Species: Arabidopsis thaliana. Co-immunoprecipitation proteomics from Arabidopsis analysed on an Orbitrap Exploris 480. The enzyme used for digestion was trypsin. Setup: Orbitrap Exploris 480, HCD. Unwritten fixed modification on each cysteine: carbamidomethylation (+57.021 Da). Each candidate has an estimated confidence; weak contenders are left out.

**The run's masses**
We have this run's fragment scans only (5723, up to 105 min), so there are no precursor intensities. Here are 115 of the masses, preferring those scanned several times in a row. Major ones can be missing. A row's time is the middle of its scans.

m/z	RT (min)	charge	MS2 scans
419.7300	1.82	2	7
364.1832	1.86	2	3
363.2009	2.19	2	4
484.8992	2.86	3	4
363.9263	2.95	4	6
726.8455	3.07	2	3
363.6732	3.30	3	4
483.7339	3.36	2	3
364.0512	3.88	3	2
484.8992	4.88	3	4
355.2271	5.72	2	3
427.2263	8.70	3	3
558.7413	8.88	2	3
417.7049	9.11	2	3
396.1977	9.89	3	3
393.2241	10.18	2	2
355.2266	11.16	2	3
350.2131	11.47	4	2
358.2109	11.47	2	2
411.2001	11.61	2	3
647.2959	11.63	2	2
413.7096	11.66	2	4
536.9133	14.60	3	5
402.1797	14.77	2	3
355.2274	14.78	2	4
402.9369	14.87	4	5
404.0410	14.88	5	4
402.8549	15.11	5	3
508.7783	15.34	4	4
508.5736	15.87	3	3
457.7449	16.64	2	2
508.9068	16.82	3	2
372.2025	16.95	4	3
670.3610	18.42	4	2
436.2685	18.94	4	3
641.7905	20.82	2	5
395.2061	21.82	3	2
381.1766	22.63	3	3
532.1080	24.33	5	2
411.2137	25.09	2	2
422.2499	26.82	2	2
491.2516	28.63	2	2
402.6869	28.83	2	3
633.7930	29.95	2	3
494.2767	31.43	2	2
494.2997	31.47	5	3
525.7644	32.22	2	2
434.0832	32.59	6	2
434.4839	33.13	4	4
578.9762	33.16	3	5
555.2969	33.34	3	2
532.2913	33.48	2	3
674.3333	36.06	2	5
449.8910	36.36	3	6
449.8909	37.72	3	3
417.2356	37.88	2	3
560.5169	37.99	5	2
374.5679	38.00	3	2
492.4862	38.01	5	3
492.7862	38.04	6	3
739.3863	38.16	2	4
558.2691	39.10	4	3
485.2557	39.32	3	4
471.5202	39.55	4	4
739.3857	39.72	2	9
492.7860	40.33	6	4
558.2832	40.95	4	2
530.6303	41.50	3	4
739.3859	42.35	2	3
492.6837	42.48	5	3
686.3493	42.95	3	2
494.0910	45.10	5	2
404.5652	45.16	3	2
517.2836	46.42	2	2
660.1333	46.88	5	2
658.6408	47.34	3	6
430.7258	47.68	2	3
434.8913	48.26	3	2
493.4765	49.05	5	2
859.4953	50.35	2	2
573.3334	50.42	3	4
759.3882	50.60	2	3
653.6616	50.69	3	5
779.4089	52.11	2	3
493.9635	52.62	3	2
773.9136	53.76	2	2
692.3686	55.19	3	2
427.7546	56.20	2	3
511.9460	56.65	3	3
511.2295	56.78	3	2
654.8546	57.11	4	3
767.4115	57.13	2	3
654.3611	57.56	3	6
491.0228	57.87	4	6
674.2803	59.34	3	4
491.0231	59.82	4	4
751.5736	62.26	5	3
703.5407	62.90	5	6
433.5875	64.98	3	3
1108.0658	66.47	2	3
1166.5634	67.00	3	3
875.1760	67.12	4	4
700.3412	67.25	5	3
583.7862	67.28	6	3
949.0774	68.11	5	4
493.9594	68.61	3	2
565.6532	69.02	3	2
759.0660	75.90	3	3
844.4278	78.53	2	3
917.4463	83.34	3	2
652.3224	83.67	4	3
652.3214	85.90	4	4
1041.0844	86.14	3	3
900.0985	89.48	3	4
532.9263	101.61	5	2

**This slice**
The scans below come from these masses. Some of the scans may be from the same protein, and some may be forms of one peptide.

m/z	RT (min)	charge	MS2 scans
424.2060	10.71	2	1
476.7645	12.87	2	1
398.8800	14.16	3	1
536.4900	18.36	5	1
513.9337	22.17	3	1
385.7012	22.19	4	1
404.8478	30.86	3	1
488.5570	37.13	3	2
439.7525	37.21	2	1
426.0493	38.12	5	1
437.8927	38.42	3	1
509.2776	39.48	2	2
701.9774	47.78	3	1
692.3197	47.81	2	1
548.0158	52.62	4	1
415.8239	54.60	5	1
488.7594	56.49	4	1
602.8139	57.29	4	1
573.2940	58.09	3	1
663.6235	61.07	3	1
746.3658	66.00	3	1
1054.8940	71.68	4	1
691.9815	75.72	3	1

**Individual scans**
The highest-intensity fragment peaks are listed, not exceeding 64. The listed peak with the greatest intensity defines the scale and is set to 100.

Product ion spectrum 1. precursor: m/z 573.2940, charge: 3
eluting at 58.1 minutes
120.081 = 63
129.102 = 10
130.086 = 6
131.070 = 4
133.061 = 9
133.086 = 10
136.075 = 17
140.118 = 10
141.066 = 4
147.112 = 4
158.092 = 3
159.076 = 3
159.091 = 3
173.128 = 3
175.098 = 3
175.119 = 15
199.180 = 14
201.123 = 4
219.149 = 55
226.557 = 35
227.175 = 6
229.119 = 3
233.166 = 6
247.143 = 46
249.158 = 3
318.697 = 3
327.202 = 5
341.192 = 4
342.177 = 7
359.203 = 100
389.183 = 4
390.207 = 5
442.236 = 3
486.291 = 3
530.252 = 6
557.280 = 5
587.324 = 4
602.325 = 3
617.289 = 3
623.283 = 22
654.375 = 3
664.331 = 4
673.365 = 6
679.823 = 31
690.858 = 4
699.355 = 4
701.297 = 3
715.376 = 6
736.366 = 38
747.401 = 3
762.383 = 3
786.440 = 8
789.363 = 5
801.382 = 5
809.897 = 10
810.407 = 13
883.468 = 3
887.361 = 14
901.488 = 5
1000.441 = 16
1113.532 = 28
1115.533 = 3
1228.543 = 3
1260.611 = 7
Shortlist: {"VFLLGENRWEDPSR": "99%"}
Protein: Protein disulfide isomerase pTAC5, chloroplastic (PTAC5, A1A6M1)
Assignments:
359.203 → y3
120.081 → immonium F
219.149 → a2
247.143 → b2
736.366 → y12^2+
679.823 → y11^2+
623.283 → y10^2+
175.119 → y1
199.180 → int LL-CO
810.407 → y13^2+ isotope
809.897 → y13^2+
342.177 → y3-NH3
530.252 → y8^2+
227.175 → int LL
801.382 → y13-NH3^2+
341.192 → y3-H2O
159.091 → immonium W
158.092 → y1-NH3

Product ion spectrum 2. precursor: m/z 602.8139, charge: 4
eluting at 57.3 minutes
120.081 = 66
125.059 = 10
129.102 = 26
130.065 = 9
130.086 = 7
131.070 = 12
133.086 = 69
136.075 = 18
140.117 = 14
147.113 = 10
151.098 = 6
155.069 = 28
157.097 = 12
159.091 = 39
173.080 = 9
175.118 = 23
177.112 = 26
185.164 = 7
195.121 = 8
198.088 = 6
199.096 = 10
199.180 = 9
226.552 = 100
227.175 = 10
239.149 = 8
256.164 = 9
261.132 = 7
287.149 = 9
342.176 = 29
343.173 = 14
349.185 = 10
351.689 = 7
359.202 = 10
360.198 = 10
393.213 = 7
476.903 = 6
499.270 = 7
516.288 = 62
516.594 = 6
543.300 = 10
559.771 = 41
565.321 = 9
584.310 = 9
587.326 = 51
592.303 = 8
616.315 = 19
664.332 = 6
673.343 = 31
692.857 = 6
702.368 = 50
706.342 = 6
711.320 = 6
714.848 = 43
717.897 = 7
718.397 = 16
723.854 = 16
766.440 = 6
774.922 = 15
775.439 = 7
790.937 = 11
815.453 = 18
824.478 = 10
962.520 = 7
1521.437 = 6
Shortlist: {"RLTGHHETADINTFLWGVANR": "99%"}
Protein: Glutamine synthetase cytosolic isozyme 1-2 (GLN1-2, Q8LCE1) (or a close relative)
Assignments:
120.081 → immonium F
516.288 → y5
702.368 → b6
714.848 → b13-H2O^2+
559.771 → b10^2+
159.091 → immonium W
673.343 → b12^2+
342.176 → int GVAN
129.102 → int GV-CO
175.118 → y1
616.315 → b11^2+
815.453 → y7
723.854 → b13^2+
343.173 → y3-NH3
157.097 → int GV
360.198 → y3
565.321 → b5
499.270 → y5-NH3
351.689 → b6^2+
962.520 → y8
664.332 → b12-H2O^2+

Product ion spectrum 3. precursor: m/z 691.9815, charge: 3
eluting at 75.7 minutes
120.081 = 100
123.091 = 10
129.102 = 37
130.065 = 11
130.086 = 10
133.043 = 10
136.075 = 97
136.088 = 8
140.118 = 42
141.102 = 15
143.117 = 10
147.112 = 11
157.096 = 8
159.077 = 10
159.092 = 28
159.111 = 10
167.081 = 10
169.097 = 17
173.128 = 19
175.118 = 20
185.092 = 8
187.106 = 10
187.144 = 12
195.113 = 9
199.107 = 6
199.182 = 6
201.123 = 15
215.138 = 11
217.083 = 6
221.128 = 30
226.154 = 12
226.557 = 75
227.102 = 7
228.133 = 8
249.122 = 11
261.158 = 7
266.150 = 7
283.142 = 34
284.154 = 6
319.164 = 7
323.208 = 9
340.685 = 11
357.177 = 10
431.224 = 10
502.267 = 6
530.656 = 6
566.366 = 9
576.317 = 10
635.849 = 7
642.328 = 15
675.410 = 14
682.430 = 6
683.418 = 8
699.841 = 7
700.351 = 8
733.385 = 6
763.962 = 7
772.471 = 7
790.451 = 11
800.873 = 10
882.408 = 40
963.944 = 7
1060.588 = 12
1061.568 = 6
Shortlist: {"FYYSDDFLVEDRYWR": "99%"}
Protein: TRAF-like family protein (At5g26280, A0A1P8BA53)
Assignments:
120.081 → immonium F
136.075 → immonium Y
882.408 → y13^2+
283.142 → a2
159.092 → immonium W
175.118 → y1
642.328 → y9^2+
340.685 → y4^2+
800.873 → y12^2+
699.841 → y10^2+
963.944 → y14^2+

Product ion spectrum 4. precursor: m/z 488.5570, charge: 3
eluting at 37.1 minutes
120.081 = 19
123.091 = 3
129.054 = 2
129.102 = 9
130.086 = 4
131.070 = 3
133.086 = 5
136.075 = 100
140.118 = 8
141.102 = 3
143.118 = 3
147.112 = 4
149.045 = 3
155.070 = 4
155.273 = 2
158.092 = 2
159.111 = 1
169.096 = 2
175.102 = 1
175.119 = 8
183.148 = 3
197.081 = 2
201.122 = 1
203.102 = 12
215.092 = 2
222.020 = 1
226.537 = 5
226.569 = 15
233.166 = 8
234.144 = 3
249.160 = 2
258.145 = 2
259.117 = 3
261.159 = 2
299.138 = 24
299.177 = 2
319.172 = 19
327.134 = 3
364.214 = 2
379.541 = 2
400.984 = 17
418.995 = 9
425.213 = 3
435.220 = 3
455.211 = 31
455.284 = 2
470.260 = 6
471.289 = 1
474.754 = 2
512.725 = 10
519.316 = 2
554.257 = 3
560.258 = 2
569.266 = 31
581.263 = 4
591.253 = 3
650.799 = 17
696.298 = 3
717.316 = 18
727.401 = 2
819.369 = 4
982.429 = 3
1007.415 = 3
Shortlist: {"YYLDGRDFDGSR": "99%"}
Protein: Serine/arginine-rich splicing factor RS2Z32 (RS2Z32, Q9FYB7)
Assignments:
136.075 → immonium Y
455.211 → y8^2+
569.266 → y10^2+
299.138 → a2
120.081 → immonium F
319.172 → y3
650.799 → y11^2+
512.725 → y9^2+
175.119 → y1
581.263 → y5
696.298 → y6
327.134 → b2
1007.415 → y9-NH3
158.092 → y1-NH3
560.258 → y10-H2O^2+

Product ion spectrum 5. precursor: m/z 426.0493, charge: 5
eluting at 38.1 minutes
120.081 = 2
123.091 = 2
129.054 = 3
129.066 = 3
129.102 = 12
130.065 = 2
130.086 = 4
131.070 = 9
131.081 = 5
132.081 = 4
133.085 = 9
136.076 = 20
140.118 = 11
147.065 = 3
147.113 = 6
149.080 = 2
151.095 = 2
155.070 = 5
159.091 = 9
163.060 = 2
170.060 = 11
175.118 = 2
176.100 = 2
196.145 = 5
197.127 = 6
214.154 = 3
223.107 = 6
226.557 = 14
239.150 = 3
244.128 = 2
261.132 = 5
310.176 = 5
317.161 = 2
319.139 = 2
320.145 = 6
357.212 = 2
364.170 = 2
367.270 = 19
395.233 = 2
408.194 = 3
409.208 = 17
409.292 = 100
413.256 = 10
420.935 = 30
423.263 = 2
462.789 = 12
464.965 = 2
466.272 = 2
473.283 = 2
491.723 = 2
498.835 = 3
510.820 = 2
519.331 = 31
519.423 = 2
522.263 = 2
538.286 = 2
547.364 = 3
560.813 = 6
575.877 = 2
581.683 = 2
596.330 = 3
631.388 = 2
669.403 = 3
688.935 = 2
Shortlist: no peptide assigned

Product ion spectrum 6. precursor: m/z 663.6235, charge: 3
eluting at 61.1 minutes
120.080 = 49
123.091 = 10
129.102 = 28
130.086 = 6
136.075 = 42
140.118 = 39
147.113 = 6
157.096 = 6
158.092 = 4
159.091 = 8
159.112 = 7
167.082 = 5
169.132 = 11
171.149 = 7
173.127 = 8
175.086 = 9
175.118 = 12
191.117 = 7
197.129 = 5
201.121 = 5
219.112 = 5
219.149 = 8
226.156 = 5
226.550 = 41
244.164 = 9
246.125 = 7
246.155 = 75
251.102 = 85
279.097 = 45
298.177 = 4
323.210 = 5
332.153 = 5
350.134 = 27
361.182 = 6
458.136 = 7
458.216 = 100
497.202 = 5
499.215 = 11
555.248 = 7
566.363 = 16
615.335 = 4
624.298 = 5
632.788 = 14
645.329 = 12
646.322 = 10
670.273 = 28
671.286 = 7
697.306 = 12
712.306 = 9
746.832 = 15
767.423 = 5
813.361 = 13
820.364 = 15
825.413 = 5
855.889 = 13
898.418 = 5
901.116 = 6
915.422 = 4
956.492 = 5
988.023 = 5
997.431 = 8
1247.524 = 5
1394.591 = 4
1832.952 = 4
Shortlist: {"DYAFVEFSDPRDADDAR": "99%"}
Protein: Serine/arginine-rich splicing factor RS2Z32 (RS2Z32, Q9FYB7)
Assignments:
458.216 → y8^2+
251.102 → a2
246.155 → y2
120.080 → immonium F
279.097 → b2
136.075 → immonium Y
670.273 → int PRDADD
350.134 → b3
746.832 → y13^2+
820.364 → y14^2+
855.889 → y15^2+
175.118 → y1
697.306 → y12^2+
191.117 → int AF-CO
555.248 → int PRDAD
361.182 → y3
219.112 → int AF
497.202 → b4
1247.524 → y11-NH3
158.092 → y1-NH3
915.422 → y8

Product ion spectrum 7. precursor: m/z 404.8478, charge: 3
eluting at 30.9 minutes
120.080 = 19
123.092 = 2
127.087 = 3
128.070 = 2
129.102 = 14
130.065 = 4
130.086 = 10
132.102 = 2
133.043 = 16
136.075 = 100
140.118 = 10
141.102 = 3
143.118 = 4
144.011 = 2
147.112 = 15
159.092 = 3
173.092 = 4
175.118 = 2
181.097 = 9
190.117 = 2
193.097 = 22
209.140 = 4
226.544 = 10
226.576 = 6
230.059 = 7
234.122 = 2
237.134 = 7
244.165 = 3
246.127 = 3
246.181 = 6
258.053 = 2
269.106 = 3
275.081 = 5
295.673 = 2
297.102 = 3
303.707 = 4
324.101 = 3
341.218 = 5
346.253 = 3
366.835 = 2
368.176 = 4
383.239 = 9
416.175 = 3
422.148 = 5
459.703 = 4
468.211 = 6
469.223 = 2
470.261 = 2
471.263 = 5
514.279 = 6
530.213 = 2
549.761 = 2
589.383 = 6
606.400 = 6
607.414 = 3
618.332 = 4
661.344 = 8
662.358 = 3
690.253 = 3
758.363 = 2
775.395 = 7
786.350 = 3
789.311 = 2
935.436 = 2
Shortlist: {"GGYCNFMHVK": "99%"}
Protein: Splicing factor U2af small subunit A (U2AF35A, Q9S709) (or a close relative)
Assignments:
136.075 → immonium Y
120.080 → immonium F
133.043 → immonium C(cam)
147.112 → y1
129.102 → y1-H2O
130.086 → y1-NH3
383.239 → y3
661.344 → y5
775.395 → y6
237.134 → int HV
514.279 → y4
246.181 → y2
468.211 → y7^2+
275.081 → int CN
422.148 → int CNF
209.140 → int HV-CO
459.703 → y7-NH3^2+
368.176 → int MHV
269.106 → int MH
416.175 → int FMH
324.101 → int YC
530.213 → int NFMH
935.436 → y7
758.363 → y6-NH3
366.835 → y8^3+

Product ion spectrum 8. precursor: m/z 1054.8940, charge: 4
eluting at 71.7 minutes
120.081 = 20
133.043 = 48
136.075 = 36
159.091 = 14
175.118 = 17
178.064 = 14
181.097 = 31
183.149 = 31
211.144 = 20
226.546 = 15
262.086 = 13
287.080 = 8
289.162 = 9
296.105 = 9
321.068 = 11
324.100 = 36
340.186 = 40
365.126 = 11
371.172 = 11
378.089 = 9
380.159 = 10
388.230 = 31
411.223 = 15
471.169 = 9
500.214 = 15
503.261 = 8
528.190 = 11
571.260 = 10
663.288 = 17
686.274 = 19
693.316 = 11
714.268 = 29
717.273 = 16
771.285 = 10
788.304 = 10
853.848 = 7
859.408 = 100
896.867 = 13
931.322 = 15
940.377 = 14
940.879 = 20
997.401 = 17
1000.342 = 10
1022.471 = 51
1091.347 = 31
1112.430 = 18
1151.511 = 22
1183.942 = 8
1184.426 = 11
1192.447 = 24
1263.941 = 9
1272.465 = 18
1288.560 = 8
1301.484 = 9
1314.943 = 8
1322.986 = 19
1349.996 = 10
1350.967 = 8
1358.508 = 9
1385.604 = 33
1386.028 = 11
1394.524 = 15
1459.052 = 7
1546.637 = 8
Shortlist: {"YCFGWGCCPLEAATCCDDNSSCCPHEYPVCDVNR": "99%"}
Protein: Probable cysteine protease RD21B (RD21B, Q9FMH8)
Assignments:
859.408 → y7
1022.471 → y8
133.043 → immonium C(cam)
340.186 → int PLE
136.075 → immonium Y
324.100 → b2
1385.604 → y11
183.149 → int PL-CO
388.230 → y3
1091.347 → b8
714.268 → b5
1192.447 → y19^2+
1151.511 → y9
120.081 → immonium F
940.879 → y15^2+ isotope
211.144 → int PL
1322.986 → y21^2+
686.274 → a5
1272.465 → y20^2+
1112.430 → y18^2+
663.288 → y5
997.401 → y16^2+
175.118 → y1
500.214 → int CPLE
411.223 → int PLEA
931.322 → b7
159.091 → immonium W
940.377 → y15^2+
262.086 → int TC
896.867 → y14^2+
365.126 → int CFG
371.172 → int CPL
321.068 → int CC
528.190 → b4
693.316 → y11^2+
771.285 → b6
1349.996 → y22-NH3^2+
1263.941 → y20-NH3^2+
1358.508 → y22^2+
471.169 → b3
289.162 → y2
296.105 → a2
1301.484 → b10
378.089 → int GCC
1183.942 → y19-NH3^2+
503.261 → y4
1288.560 → y10

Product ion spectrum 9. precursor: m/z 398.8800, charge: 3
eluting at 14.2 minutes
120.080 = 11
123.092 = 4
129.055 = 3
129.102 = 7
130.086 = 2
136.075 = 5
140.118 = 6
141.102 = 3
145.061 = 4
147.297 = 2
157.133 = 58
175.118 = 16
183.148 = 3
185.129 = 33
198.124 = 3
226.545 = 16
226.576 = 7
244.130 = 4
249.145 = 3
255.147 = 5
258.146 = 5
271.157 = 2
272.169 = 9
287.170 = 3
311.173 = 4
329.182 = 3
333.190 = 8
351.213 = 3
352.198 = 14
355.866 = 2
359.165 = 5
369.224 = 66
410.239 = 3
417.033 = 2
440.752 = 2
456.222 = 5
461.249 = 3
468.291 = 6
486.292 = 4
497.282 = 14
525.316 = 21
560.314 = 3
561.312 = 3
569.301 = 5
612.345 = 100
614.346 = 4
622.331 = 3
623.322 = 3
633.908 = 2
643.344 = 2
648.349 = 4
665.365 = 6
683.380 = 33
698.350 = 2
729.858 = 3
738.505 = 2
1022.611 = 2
Shortlist: {"SRDPLEPQPR": "55%", "SRDPLEQPPR": "30%"}
Protein: Kinesin-like protein KIN-14B (KIN14B, Q9FKP4), if the peptide is right
Assignments, taking the likeliest candidate:
175.118 → y1
497.282 → y4
272.169 → y2
569.301 → b5
456.222 → b4
359.165 → b3
255.147 → y2-NH3
249.145 → y4^2+
698.350 → b6

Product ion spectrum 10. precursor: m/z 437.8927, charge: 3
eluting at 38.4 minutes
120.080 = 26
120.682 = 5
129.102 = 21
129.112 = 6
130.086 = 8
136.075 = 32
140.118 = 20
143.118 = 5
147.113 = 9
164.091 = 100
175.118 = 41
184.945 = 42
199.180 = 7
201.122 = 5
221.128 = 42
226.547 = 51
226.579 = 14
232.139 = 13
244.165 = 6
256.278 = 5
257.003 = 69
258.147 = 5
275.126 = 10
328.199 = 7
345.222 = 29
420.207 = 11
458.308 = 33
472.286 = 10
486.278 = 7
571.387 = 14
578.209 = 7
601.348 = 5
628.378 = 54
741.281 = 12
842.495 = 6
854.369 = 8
Shortlist: {"HHMDGYLLLGR": "99%"}
Protein: Serine/arginine-rich SC35-like splicing factor SCL33 (SCL33, Q9SEU4)
Assignments:
175.118 → y1
458.308 → y4
136.075 → immonium Y
345.222 → y3
571.387 → y5
232.139 → y2
741.281 → b6
275.126 → b2
854.369 → b7
328.199 → y3-NH3
578.209 → b5
129.112 → immonium R

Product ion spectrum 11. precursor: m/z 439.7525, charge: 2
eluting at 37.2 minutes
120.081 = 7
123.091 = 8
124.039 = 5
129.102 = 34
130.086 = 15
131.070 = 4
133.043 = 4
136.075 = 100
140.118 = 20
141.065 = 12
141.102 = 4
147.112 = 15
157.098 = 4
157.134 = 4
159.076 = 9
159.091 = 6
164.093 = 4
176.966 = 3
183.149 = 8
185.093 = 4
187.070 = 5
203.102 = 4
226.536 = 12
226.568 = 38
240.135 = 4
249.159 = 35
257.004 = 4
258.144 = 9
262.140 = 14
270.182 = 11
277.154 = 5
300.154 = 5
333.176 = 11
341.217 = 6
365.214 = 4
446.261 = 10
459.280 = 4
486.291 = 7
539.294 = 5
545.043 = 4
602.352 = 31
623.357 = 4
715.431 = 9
Shortlist: {"YLGVLADK": "99%"}
Protein: Kinesin-like protein KIN-14B (KIN14B, Q9FKP4)
Assignments:
136.075 → immonium Y
249.159 → a2
129.102 → y1-H2O
602.352 → y6
130.086 → y1-NH3
147.112 → y1
262.140 → y2
333.176 → y3
270.182 → int LGV
446.261 → y4
715.431 → y7
159.076 → int AD-CO
341.217 → int GVLA
277.154 → b2
300.154 → int LAD
187.070 → int AD
157.098 → int GV

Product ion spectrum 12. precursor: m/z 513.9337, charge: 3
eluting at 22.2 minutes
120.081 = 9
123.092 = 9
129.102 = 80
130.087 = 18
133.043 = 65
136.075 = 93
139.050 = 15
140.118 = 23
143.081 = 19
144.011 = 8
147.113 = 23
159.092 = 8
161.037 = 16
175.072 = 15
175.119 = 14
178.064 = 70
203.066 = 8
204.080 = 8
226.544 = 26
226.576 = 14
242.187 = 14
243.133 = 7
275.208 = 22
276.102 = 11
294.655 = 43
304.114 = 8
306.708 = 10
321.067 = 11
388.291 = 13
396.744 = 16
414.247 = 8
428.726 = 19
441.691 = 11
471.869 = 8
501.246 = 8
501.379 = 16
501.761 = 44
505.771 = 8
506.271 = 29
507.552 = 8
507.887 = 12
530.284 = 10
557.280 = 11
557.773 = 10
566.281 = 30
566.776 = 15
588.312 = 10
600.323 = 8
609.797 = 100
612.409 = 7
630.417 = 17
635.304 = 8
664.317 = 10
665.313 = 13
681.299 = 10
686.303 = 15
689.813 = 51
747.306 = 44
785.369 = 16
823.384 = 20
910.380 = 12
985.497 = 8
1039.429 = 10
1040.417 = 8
Shortlist: {"SMREEGGYEIIKK": "99%"}
Protein: Glutamine synthetase cytosolic isozyme 1-2 (GLN1-2, Q8LCE1) (or a close relative)
Assignments:
136.075 → immonium Y
129.102 → y1-H2O
747.306 → b7
147.113 → y1
275.208 → y2
130.087 → y1-NH3
630.417 → y5
501.379 → y4
388.291 → y3
910.380 → b8
1039.429 → b9
306.708 → y5-H2O^2+
612.409 → y5-H2O

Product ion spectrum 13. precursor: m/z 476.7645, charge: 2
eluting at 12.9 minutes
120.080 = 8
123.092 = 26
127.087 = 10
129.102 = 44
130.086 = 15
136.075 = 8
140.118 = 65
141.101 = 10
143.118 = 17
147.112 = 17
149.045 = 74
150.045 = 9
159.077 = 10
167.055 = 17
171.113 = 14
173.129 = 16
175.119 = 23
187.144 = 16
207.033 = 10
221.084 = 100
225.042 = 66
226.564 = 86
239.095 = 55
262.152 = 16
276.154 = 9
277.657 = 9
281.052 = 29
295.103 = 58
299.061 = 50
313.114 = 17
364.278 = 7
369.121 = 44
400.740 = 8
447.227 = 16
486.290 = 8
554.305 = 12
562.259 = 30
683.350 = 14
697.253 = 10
Shortlist: no confident match

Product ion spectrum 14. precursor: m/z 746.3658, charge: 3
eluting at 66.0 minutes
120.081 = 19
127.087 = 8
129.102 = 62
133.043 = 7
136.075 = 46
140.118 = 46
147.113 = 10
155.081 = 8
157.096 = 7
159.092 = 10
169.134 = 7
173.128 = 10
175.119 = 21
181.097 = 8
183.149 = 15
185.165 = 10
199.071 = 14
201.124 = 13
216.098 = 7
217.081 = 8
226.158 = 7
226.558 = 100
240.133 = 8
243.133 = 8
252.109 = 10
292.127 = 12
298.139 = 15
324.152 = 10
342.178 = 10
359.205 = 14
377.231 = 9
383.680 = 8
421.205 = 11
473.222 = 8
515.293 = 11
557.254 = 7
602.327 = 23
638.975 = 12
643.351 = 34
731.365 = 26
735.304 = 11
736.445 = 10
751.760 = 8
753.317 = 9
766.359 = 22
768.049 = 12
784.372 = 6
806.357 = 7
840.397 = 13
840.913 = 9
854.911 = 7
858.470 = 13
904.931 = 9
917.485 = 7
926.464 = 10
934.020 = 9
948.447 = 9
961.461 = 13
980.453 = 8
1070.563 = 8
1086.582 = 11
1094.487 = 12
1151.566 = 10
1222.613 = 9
Shortlist: {"ESVIELSQEKVDNPSEFMR": "90%"}
Protein: Kinesin-like protein KIN-14B (KIN14B, Q9FKP4)
Assignments:
766.359 → y6
175.119 → y1
120.081 → immonium F
298.139 → b3-H2O
199.071 → b2-H2O
961.461 → y16^2+
840.397 → y14^2+
1094.487 → y9
904.931 → y15^2+
1222.613 → y10
217.081 → b2
383.680 → y6^2+

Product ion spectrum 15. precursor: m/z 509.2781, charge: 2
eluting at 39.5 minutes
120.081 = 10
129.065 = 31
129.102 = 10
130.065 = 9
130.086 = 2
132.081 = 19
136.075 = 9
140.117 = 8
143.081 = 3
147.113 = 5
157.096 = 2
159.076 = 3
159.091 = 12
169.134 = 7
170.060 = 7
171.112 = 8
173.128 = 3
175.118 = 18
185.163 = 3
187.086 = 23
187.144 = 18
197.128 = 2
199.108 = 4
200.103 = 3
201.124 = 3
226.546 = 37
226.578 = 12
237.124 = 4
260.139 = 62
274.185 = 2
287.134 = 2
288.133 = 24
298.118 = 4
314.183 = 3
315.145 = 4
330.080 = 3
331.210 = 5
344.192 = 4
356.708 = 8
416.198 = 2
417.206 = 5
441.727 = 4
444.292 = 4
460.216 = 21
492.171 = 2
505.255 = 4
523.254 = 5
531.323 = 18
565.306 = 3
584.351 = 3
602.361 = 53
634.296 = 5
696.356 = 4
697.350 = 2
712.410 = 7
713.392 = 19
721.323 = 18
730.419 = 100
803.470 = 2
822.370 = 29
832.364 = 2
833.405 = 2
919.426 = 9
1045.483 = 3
Shortlist: {"TWQASLGVR": "99%"}
Protein: Protein disulfide isomerase pTAC5, chloroplastic (PTAC5, A1A6M1)
Assignments:
730.419 → y7
260.139 → a2
602.361 → y6
288.133 → b2
713.392 → y7-NH3
531.323 → y5
175.118 → y1
159.091 → immonium W
129.102 → int GV-CO
171.112 → int LG
356.708 → y7-H2O^2+
712.410 → y7-H2O
331.210 → y3
444.292 → y4
315.145 → int WQ
314.183 → y3-NH3
200.103 → int QA
159.076 → int AS
201.124 → int SL
584.351 → y6-H2O
173.128 → int SL-CO
287.134 → int QAS
274.185 → y2
157.096 → int GV

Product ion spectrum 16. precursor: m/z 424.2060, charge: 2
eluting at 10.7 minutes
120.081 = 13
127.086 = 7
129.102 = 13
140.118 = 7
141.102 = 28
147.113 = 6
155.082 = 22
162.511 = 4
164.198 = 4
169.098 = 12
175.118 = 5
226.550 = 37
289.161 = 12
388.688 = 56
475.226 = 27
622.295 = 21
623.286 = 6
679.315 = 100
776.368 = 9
Shortlist: {"APGFGENR": "99%"}
Protein: Chaperonin CPN60, mitochondrial (CPN60, P29197) (or a close relative)
Assignments:
679.315 → y6
388.688 → y7^2+
141.102 → a2
475.226 → y4
155.082 → int PG
622.295 → y5
120.081 → immonium F
169.098 → b2
289.161 → y2
776.368 → y7
127.086 → int PG-CO
175.118 → y1

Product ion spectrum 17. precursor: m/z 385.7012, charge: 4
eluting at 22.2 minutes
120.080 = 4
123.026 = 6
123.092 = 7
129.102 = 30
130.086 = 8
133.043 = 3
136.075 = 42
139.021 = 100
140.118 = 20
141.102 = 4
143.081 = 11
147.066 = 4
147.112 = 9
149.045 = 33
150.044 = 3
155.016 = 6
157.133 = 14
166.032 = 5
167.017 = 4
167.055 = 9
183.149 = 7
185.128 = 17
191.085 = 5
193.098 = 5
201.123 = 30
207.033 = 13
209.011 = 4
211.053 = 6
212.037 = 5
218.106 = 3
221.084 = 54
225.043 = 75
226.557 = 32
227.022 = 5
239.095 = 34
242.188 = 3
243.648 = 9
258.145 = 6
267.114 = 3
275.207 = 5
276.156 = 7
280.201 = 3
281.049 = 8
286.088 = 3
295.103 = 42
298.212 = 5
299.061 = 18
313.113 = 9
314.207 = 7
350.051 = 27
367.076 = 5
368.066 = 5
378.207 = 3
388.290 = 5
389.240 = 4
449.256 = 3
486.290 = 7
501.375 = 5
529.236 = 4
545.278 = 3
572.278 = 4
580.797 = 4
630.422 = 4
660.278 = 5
The same neutral mass as scan 12, in a different charge state and at about the same time. The peaks in common include scan 12's y1, y2, y3, y4 and y5.
Shortlist: {"SMREEGGYEIIKK": "90%"}
Protein: Glutamine synthetase cytosolic isozyme 1-2 (GLN1-2, Q8LCE1) (or a close relative)
Assignments:
136.075 → immonium Y
129.102 → y1-H2O
147.112 → y1
130.086 → y1-NH3
388.290 → y3
501.375 → y4
275.207 → y2
191.085 → a2
630.422 → y5

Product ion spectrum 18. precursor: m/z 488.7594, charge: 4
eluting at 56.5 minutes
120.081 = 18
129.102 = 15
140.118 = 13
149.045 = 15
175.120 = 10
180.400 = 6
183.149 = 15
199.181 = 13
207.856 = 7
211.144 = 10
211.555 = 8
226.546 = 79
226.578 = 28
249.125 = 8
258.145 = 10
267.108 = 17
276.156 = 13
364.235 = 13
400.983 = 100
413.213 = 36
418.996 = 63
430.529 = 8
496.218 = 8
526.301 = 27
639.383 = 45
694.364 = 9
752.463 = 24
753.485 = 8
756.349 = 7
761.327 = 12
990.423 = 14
Shortlist: {"TQKCELDDPLILIHEK": "90%"}
Protein: Chaperonin CPN60, mitochondrial (CPN60, P29197)
Assignments:
639.383 → y5
413.213 → y3
526.301 → y4
752.463 → y6
129.102 → y1-H2O
990.423 → b8
276.156 → y2
364.235 → int LIH
258.145 → y2-H2O

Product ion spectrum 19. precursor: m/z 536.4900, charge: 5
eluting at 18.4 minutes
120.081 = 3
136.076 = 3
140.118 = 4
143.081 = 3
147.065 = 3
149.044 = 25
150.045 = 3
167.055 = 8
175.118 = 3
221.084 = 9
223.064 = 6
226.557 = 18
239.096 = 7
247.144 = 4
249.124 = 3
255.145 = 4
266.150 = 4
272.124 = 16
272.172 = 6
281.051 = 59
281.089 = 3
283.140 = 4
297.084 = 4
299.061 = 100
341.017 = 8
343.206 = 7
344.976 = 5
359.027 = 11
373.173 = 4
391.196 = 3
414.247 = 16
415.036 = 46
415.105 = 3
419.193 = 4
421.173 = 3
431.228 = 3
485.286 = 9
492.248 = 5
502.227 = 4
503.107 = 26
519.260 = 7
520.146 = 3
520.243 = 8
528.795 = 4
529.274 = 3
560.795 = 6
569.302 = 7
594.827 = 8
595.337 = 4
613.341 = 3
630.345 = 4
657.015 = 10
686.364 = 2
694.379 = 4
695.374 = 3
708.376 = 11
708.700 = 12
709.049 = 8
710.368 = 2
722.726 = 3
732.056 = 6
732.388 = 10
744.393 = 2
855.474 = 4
Shortlist: {"RKEDTPKPGQPGQAPRPAGPGAAAAPR": "99%"}
Protein: Small ribosomal subunit protein eS26y (RPS26A, P49206)
Assignments:
414.247 → b3
708.376 → b21^3+
657.015 → b19^3+
732.388 → b22^3+ isotope
485.286 → y5
594.827 → y13^2+
343.206 → y3
569.302 → b10^2+
732.056 → b22^3+
560.795 → b10-NH3^2+
272.172 → y2
694.379 → y15^2+
255.145 → y2-NH3
630.345 → y14^2+
855.474 → b7
613.341 → y7
175.118 → y1
529.274 → b4
431.228 → b12^3+
710.368 → b13^2+

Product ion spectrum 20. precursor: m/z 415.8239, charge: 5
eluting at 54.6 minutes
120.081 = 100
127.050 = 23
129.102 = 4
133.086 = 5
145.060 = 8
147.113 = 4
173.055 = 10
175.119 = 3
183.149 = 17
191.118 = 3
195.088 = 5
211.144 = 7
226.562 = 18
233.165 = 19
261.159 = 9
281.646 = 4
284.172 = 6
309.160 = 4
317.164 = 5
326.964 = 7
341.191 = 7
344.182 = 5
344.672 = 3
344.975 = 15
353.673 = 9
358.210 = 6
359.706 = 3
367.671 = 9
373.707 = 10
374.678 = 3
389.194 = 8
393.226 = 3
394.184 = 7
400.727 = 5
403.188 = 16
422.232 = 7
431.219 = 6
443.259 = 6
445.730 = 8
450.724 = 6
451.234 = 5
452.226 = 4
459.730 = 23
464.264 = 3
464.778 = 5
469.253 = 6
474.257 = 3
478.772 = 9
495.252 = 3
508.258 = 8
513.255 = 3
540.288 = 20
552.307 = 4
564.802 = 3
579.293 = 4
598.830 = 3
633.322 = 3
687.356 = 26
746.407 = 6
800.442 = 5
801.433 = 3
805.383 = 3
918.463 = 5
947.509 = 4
Shortlist: {"GDGGGRPHALPIFLFAQGHK": "99%"}
Protein: TRAF-like family protein (At5g26280, A0A1P8BA53)
Assignments:
120.081 → immonium F
687.356 → y6
459.730 → b10^2+
540.288 → y5
233.165 → int IF-CO
183.149 → int LP-CO
403.188 → b9^2+
173.055 → b2
367.671 → b8^2+
261.159 → int IF
145.060 → a2
508.258 → b11^2+
211.144 → int LP
341.191 → y3
394.184 → b9-H2O^2+
469.253 → y4
284.172 → y2
358.210 → int PIF
450.724 → b10-H2O^2+
918.463 → b10
195.088 → int GH
800.442 → y7
400.727 → y7^2+
344.182 → y6^2+
129.102 → y1-H2O
947.509 → y8
147.113 → y1
452.226 → y4-NH3
564.802 → b12^2+
474.257 → y8^2+

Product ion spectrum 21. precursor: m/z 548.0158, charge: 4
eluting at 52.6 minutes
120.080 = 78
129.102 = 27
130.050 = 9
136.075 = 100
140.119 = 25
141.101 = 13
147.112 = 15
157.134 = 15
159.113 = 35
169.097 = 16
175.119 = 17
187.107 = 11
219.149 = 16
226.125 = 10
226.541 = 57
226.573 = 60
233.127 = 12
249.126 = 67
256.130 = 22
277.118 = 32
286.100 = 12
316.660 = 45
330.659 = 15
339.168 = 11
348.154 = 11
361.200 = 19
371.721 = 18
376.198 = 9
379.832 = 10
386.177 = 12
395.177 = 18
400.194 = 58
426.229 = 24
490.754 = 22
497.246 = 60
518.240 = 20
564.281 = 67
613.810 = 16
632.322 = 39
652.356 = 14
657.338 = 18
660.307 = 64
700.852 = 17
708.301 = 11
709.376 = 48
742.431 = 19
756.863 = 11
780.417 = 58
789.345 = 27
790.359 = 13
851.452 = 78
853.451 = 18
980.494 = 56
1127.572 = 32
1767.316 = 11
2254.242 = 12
Shortlist: {"GRGEPYESSVFEAAGYKWR": "99%"}
Protein: TRAF-like family protein (At5g26280, A0A1P8BA53)
Assignments:
136.075 → immonium Y
120.080 → immonium F
851.452 → y7
249.126 → b5^2+
564.281 → y9^2+
660.307 → b6
497.246 → b5
400.194 → b4
780.417 → y6
980.494 → y8
709.376 → y5
159.113 → int SV-CO
1127.572 → y9
277.118 → int FE
789.345 → b7
426.229 → y7^2+
490.754 → y8^2+
361.200 → y2
395.177 → b7^2+
657.338 → y11^2+
175.119 → y1
700.852 → y12^2+
169.097 → int SV-H2O
613.810 → y10^2+
330.659 → b6^2+
652.356 → y4
386.177 → b7-H2O^2+
187.107 → int SV
348.154 → int FEA
756.863 → y13-NH3^2+

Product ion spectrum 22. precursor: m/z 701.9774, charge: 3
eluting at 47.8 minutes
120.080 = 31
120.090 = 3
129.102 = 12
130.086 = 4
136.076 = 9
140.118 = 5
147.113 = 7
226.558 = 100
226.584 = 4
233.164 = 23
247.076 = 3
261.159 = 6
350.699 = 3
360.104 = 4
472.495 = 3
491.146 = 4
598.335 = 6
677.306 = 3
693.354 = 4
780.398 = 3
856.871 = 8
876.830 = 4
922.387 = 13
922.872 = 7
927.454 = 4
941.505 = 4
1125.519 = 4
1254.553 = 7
Shortlist: {"LFMDEDVETDKDEASTMK": "90%"}
Protein: Protein disulfide isomerase pTAC5, chloroplastic (PTAC5, A1A6M1)
Assignments:
120.080 → immonium F
233.164 → a2
922.387 → y16^2+
129.102 → y1-H2O
856.871 → y15^2+
1254.553 → y11
147.113 → y1
261.159 → b2
360.104 → int DED
1125.519 → y10
491.146 → int MDED
130.086 → y1-NH3
677.306 → y12^2+

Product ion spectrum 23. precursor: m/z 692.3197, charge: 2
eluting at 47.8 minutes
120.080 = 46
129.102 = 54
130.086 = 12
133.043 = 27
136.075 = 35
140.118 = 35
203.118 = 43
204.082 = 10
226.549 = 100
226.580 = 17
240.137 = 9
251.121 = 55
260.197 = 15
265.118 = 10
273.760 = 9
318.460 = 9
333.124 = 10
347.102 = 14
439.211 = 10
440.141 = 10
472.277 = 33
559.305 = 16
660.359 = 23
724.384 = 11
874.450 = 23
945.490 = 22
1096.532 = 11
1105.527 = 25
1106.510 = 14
Shortlist: {"FMCADVTSPDLK": "99%"}
Protein: Phosphoethanolamine N-methyltransferase 2 (NMT2, Q944H0) (or a close relative)
Assignments:
251.121 → a2
129.102 → y1-H2O
120.080 → immonium F
472.277 → y4
133.043 → immonium C(cam)
1105.527 → y10
874.450 → y8
660.359 → y6
945.490 → y9
559.305 → y5
260.197 → y2
347.102 → int CAD
130.086 → y1-NH3

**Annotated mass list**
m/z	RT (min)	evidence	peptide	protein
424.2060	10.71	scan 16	APGFGENR	CPN60 (or a close relative)
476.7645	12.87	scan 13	unlabelled	-
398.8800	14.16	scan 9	SRDPLEPQPR (uncertain)	KIN14B, if the peptide is right
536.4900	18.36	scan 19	RKEDTPKPGQPGQAPRPAGPGAAAAPR	RPS26A
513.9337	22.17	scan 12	SMREEGGYEIIKK	GLN1-2 (or a close relative)
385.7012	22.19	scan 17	SMREEGGYEIIKK	GLN1-2 (or a close relative)
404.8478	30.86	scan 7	GGYCNFMHVK	U2AF35A (or a close relative)
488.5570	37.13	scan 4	YYLDGRDFDGSR	RS2Z32
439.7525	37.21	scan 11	YLGVLADK	KIN14B
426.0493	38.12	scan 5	unlabelled	-
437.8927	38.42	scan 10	HHMDGYLLLGR	SCL33
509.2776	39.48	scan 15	TWQASLGVR	PTAC5
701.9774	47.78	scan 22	LFMDEDVETDKDEASTMK	PTAC5
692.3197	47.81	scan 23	FMCADVTSPDLK	NMT2 (or a close relative)
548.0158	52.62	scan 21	GRGEPYESSVFEAAGYKWR	TRAF-like family protein (A0A1P8BA53)
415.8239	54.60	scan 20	GDGGGRPHALPIFLFAQGHK	TRAF-like family protein (A0A1P8BA53)
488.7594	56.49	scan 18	TQKCELDDPLILIHEK	CPN60
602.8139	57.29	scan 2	RLTGHHETADINTFLWGVANR	GLN1-2 (or a close relative)
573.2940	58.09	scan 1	VFLLGENRWEDPSR	PTAC5
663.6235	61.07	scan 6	DYAFVEFSDPRDADDAR	RS2Z32
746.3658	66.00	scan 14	ESVIELSQEKVDNPSEFMR	KIN14B
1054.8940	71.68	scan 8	YCFGWGCCPLEAATCCDDNSSCCPHEYPVCDVNR	RD21B
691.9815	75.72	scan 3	FYYSDDFLVEDRYWR	TRAF-like family protein (A0A1P8BA53)

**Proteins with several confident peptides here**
- Scans 1, 15 and 22: 3 peptides of Protein disulfide isomerase pTAC5, chloroplastic (PTAC5, A1A6M1). These scans cover residues 221-229, 242-259 and 298-311 of its 387 residues.
- Scans 2, 12 and 17: 2 peptides of Glutamine synthetase cytosolic isozyme 1-2 (GLN1-2, Q8LCE1). These scans cover residues 256-268 and 291-311 of its 356 residues. Each could also come from a close relative.
- Scans 3, 20 and 21: 3 peptides of TRAF-like family protein (At5g26280, A0A1P8BA53). These scans cover residues 93-111, 247-261 and 268-287 of its 369 residues.
- Scans 4 and 6: 2 peptides of Serine/arginine-rich splicing factor RS2Z32 (RS2Z32, Q9FYB7). These scans cover residues 45-73 of its 284 residues.
- Scans 11 and 14: 2 peptides of Kinesin-like protein KIN-14B (KIN14B, Q9FKP4). These scans cover residues 96-103 and 294-312 of its 1264 residues. Scan 9 may belong here too.
- Scans 16 and 18: 2 peptides of Chaperonin CPN60, mitochondrial (CPN60, P29197). These scans cover residues 240-255 and 308-315 of its 577 residues. 1 of the peptides could also come from a close relative.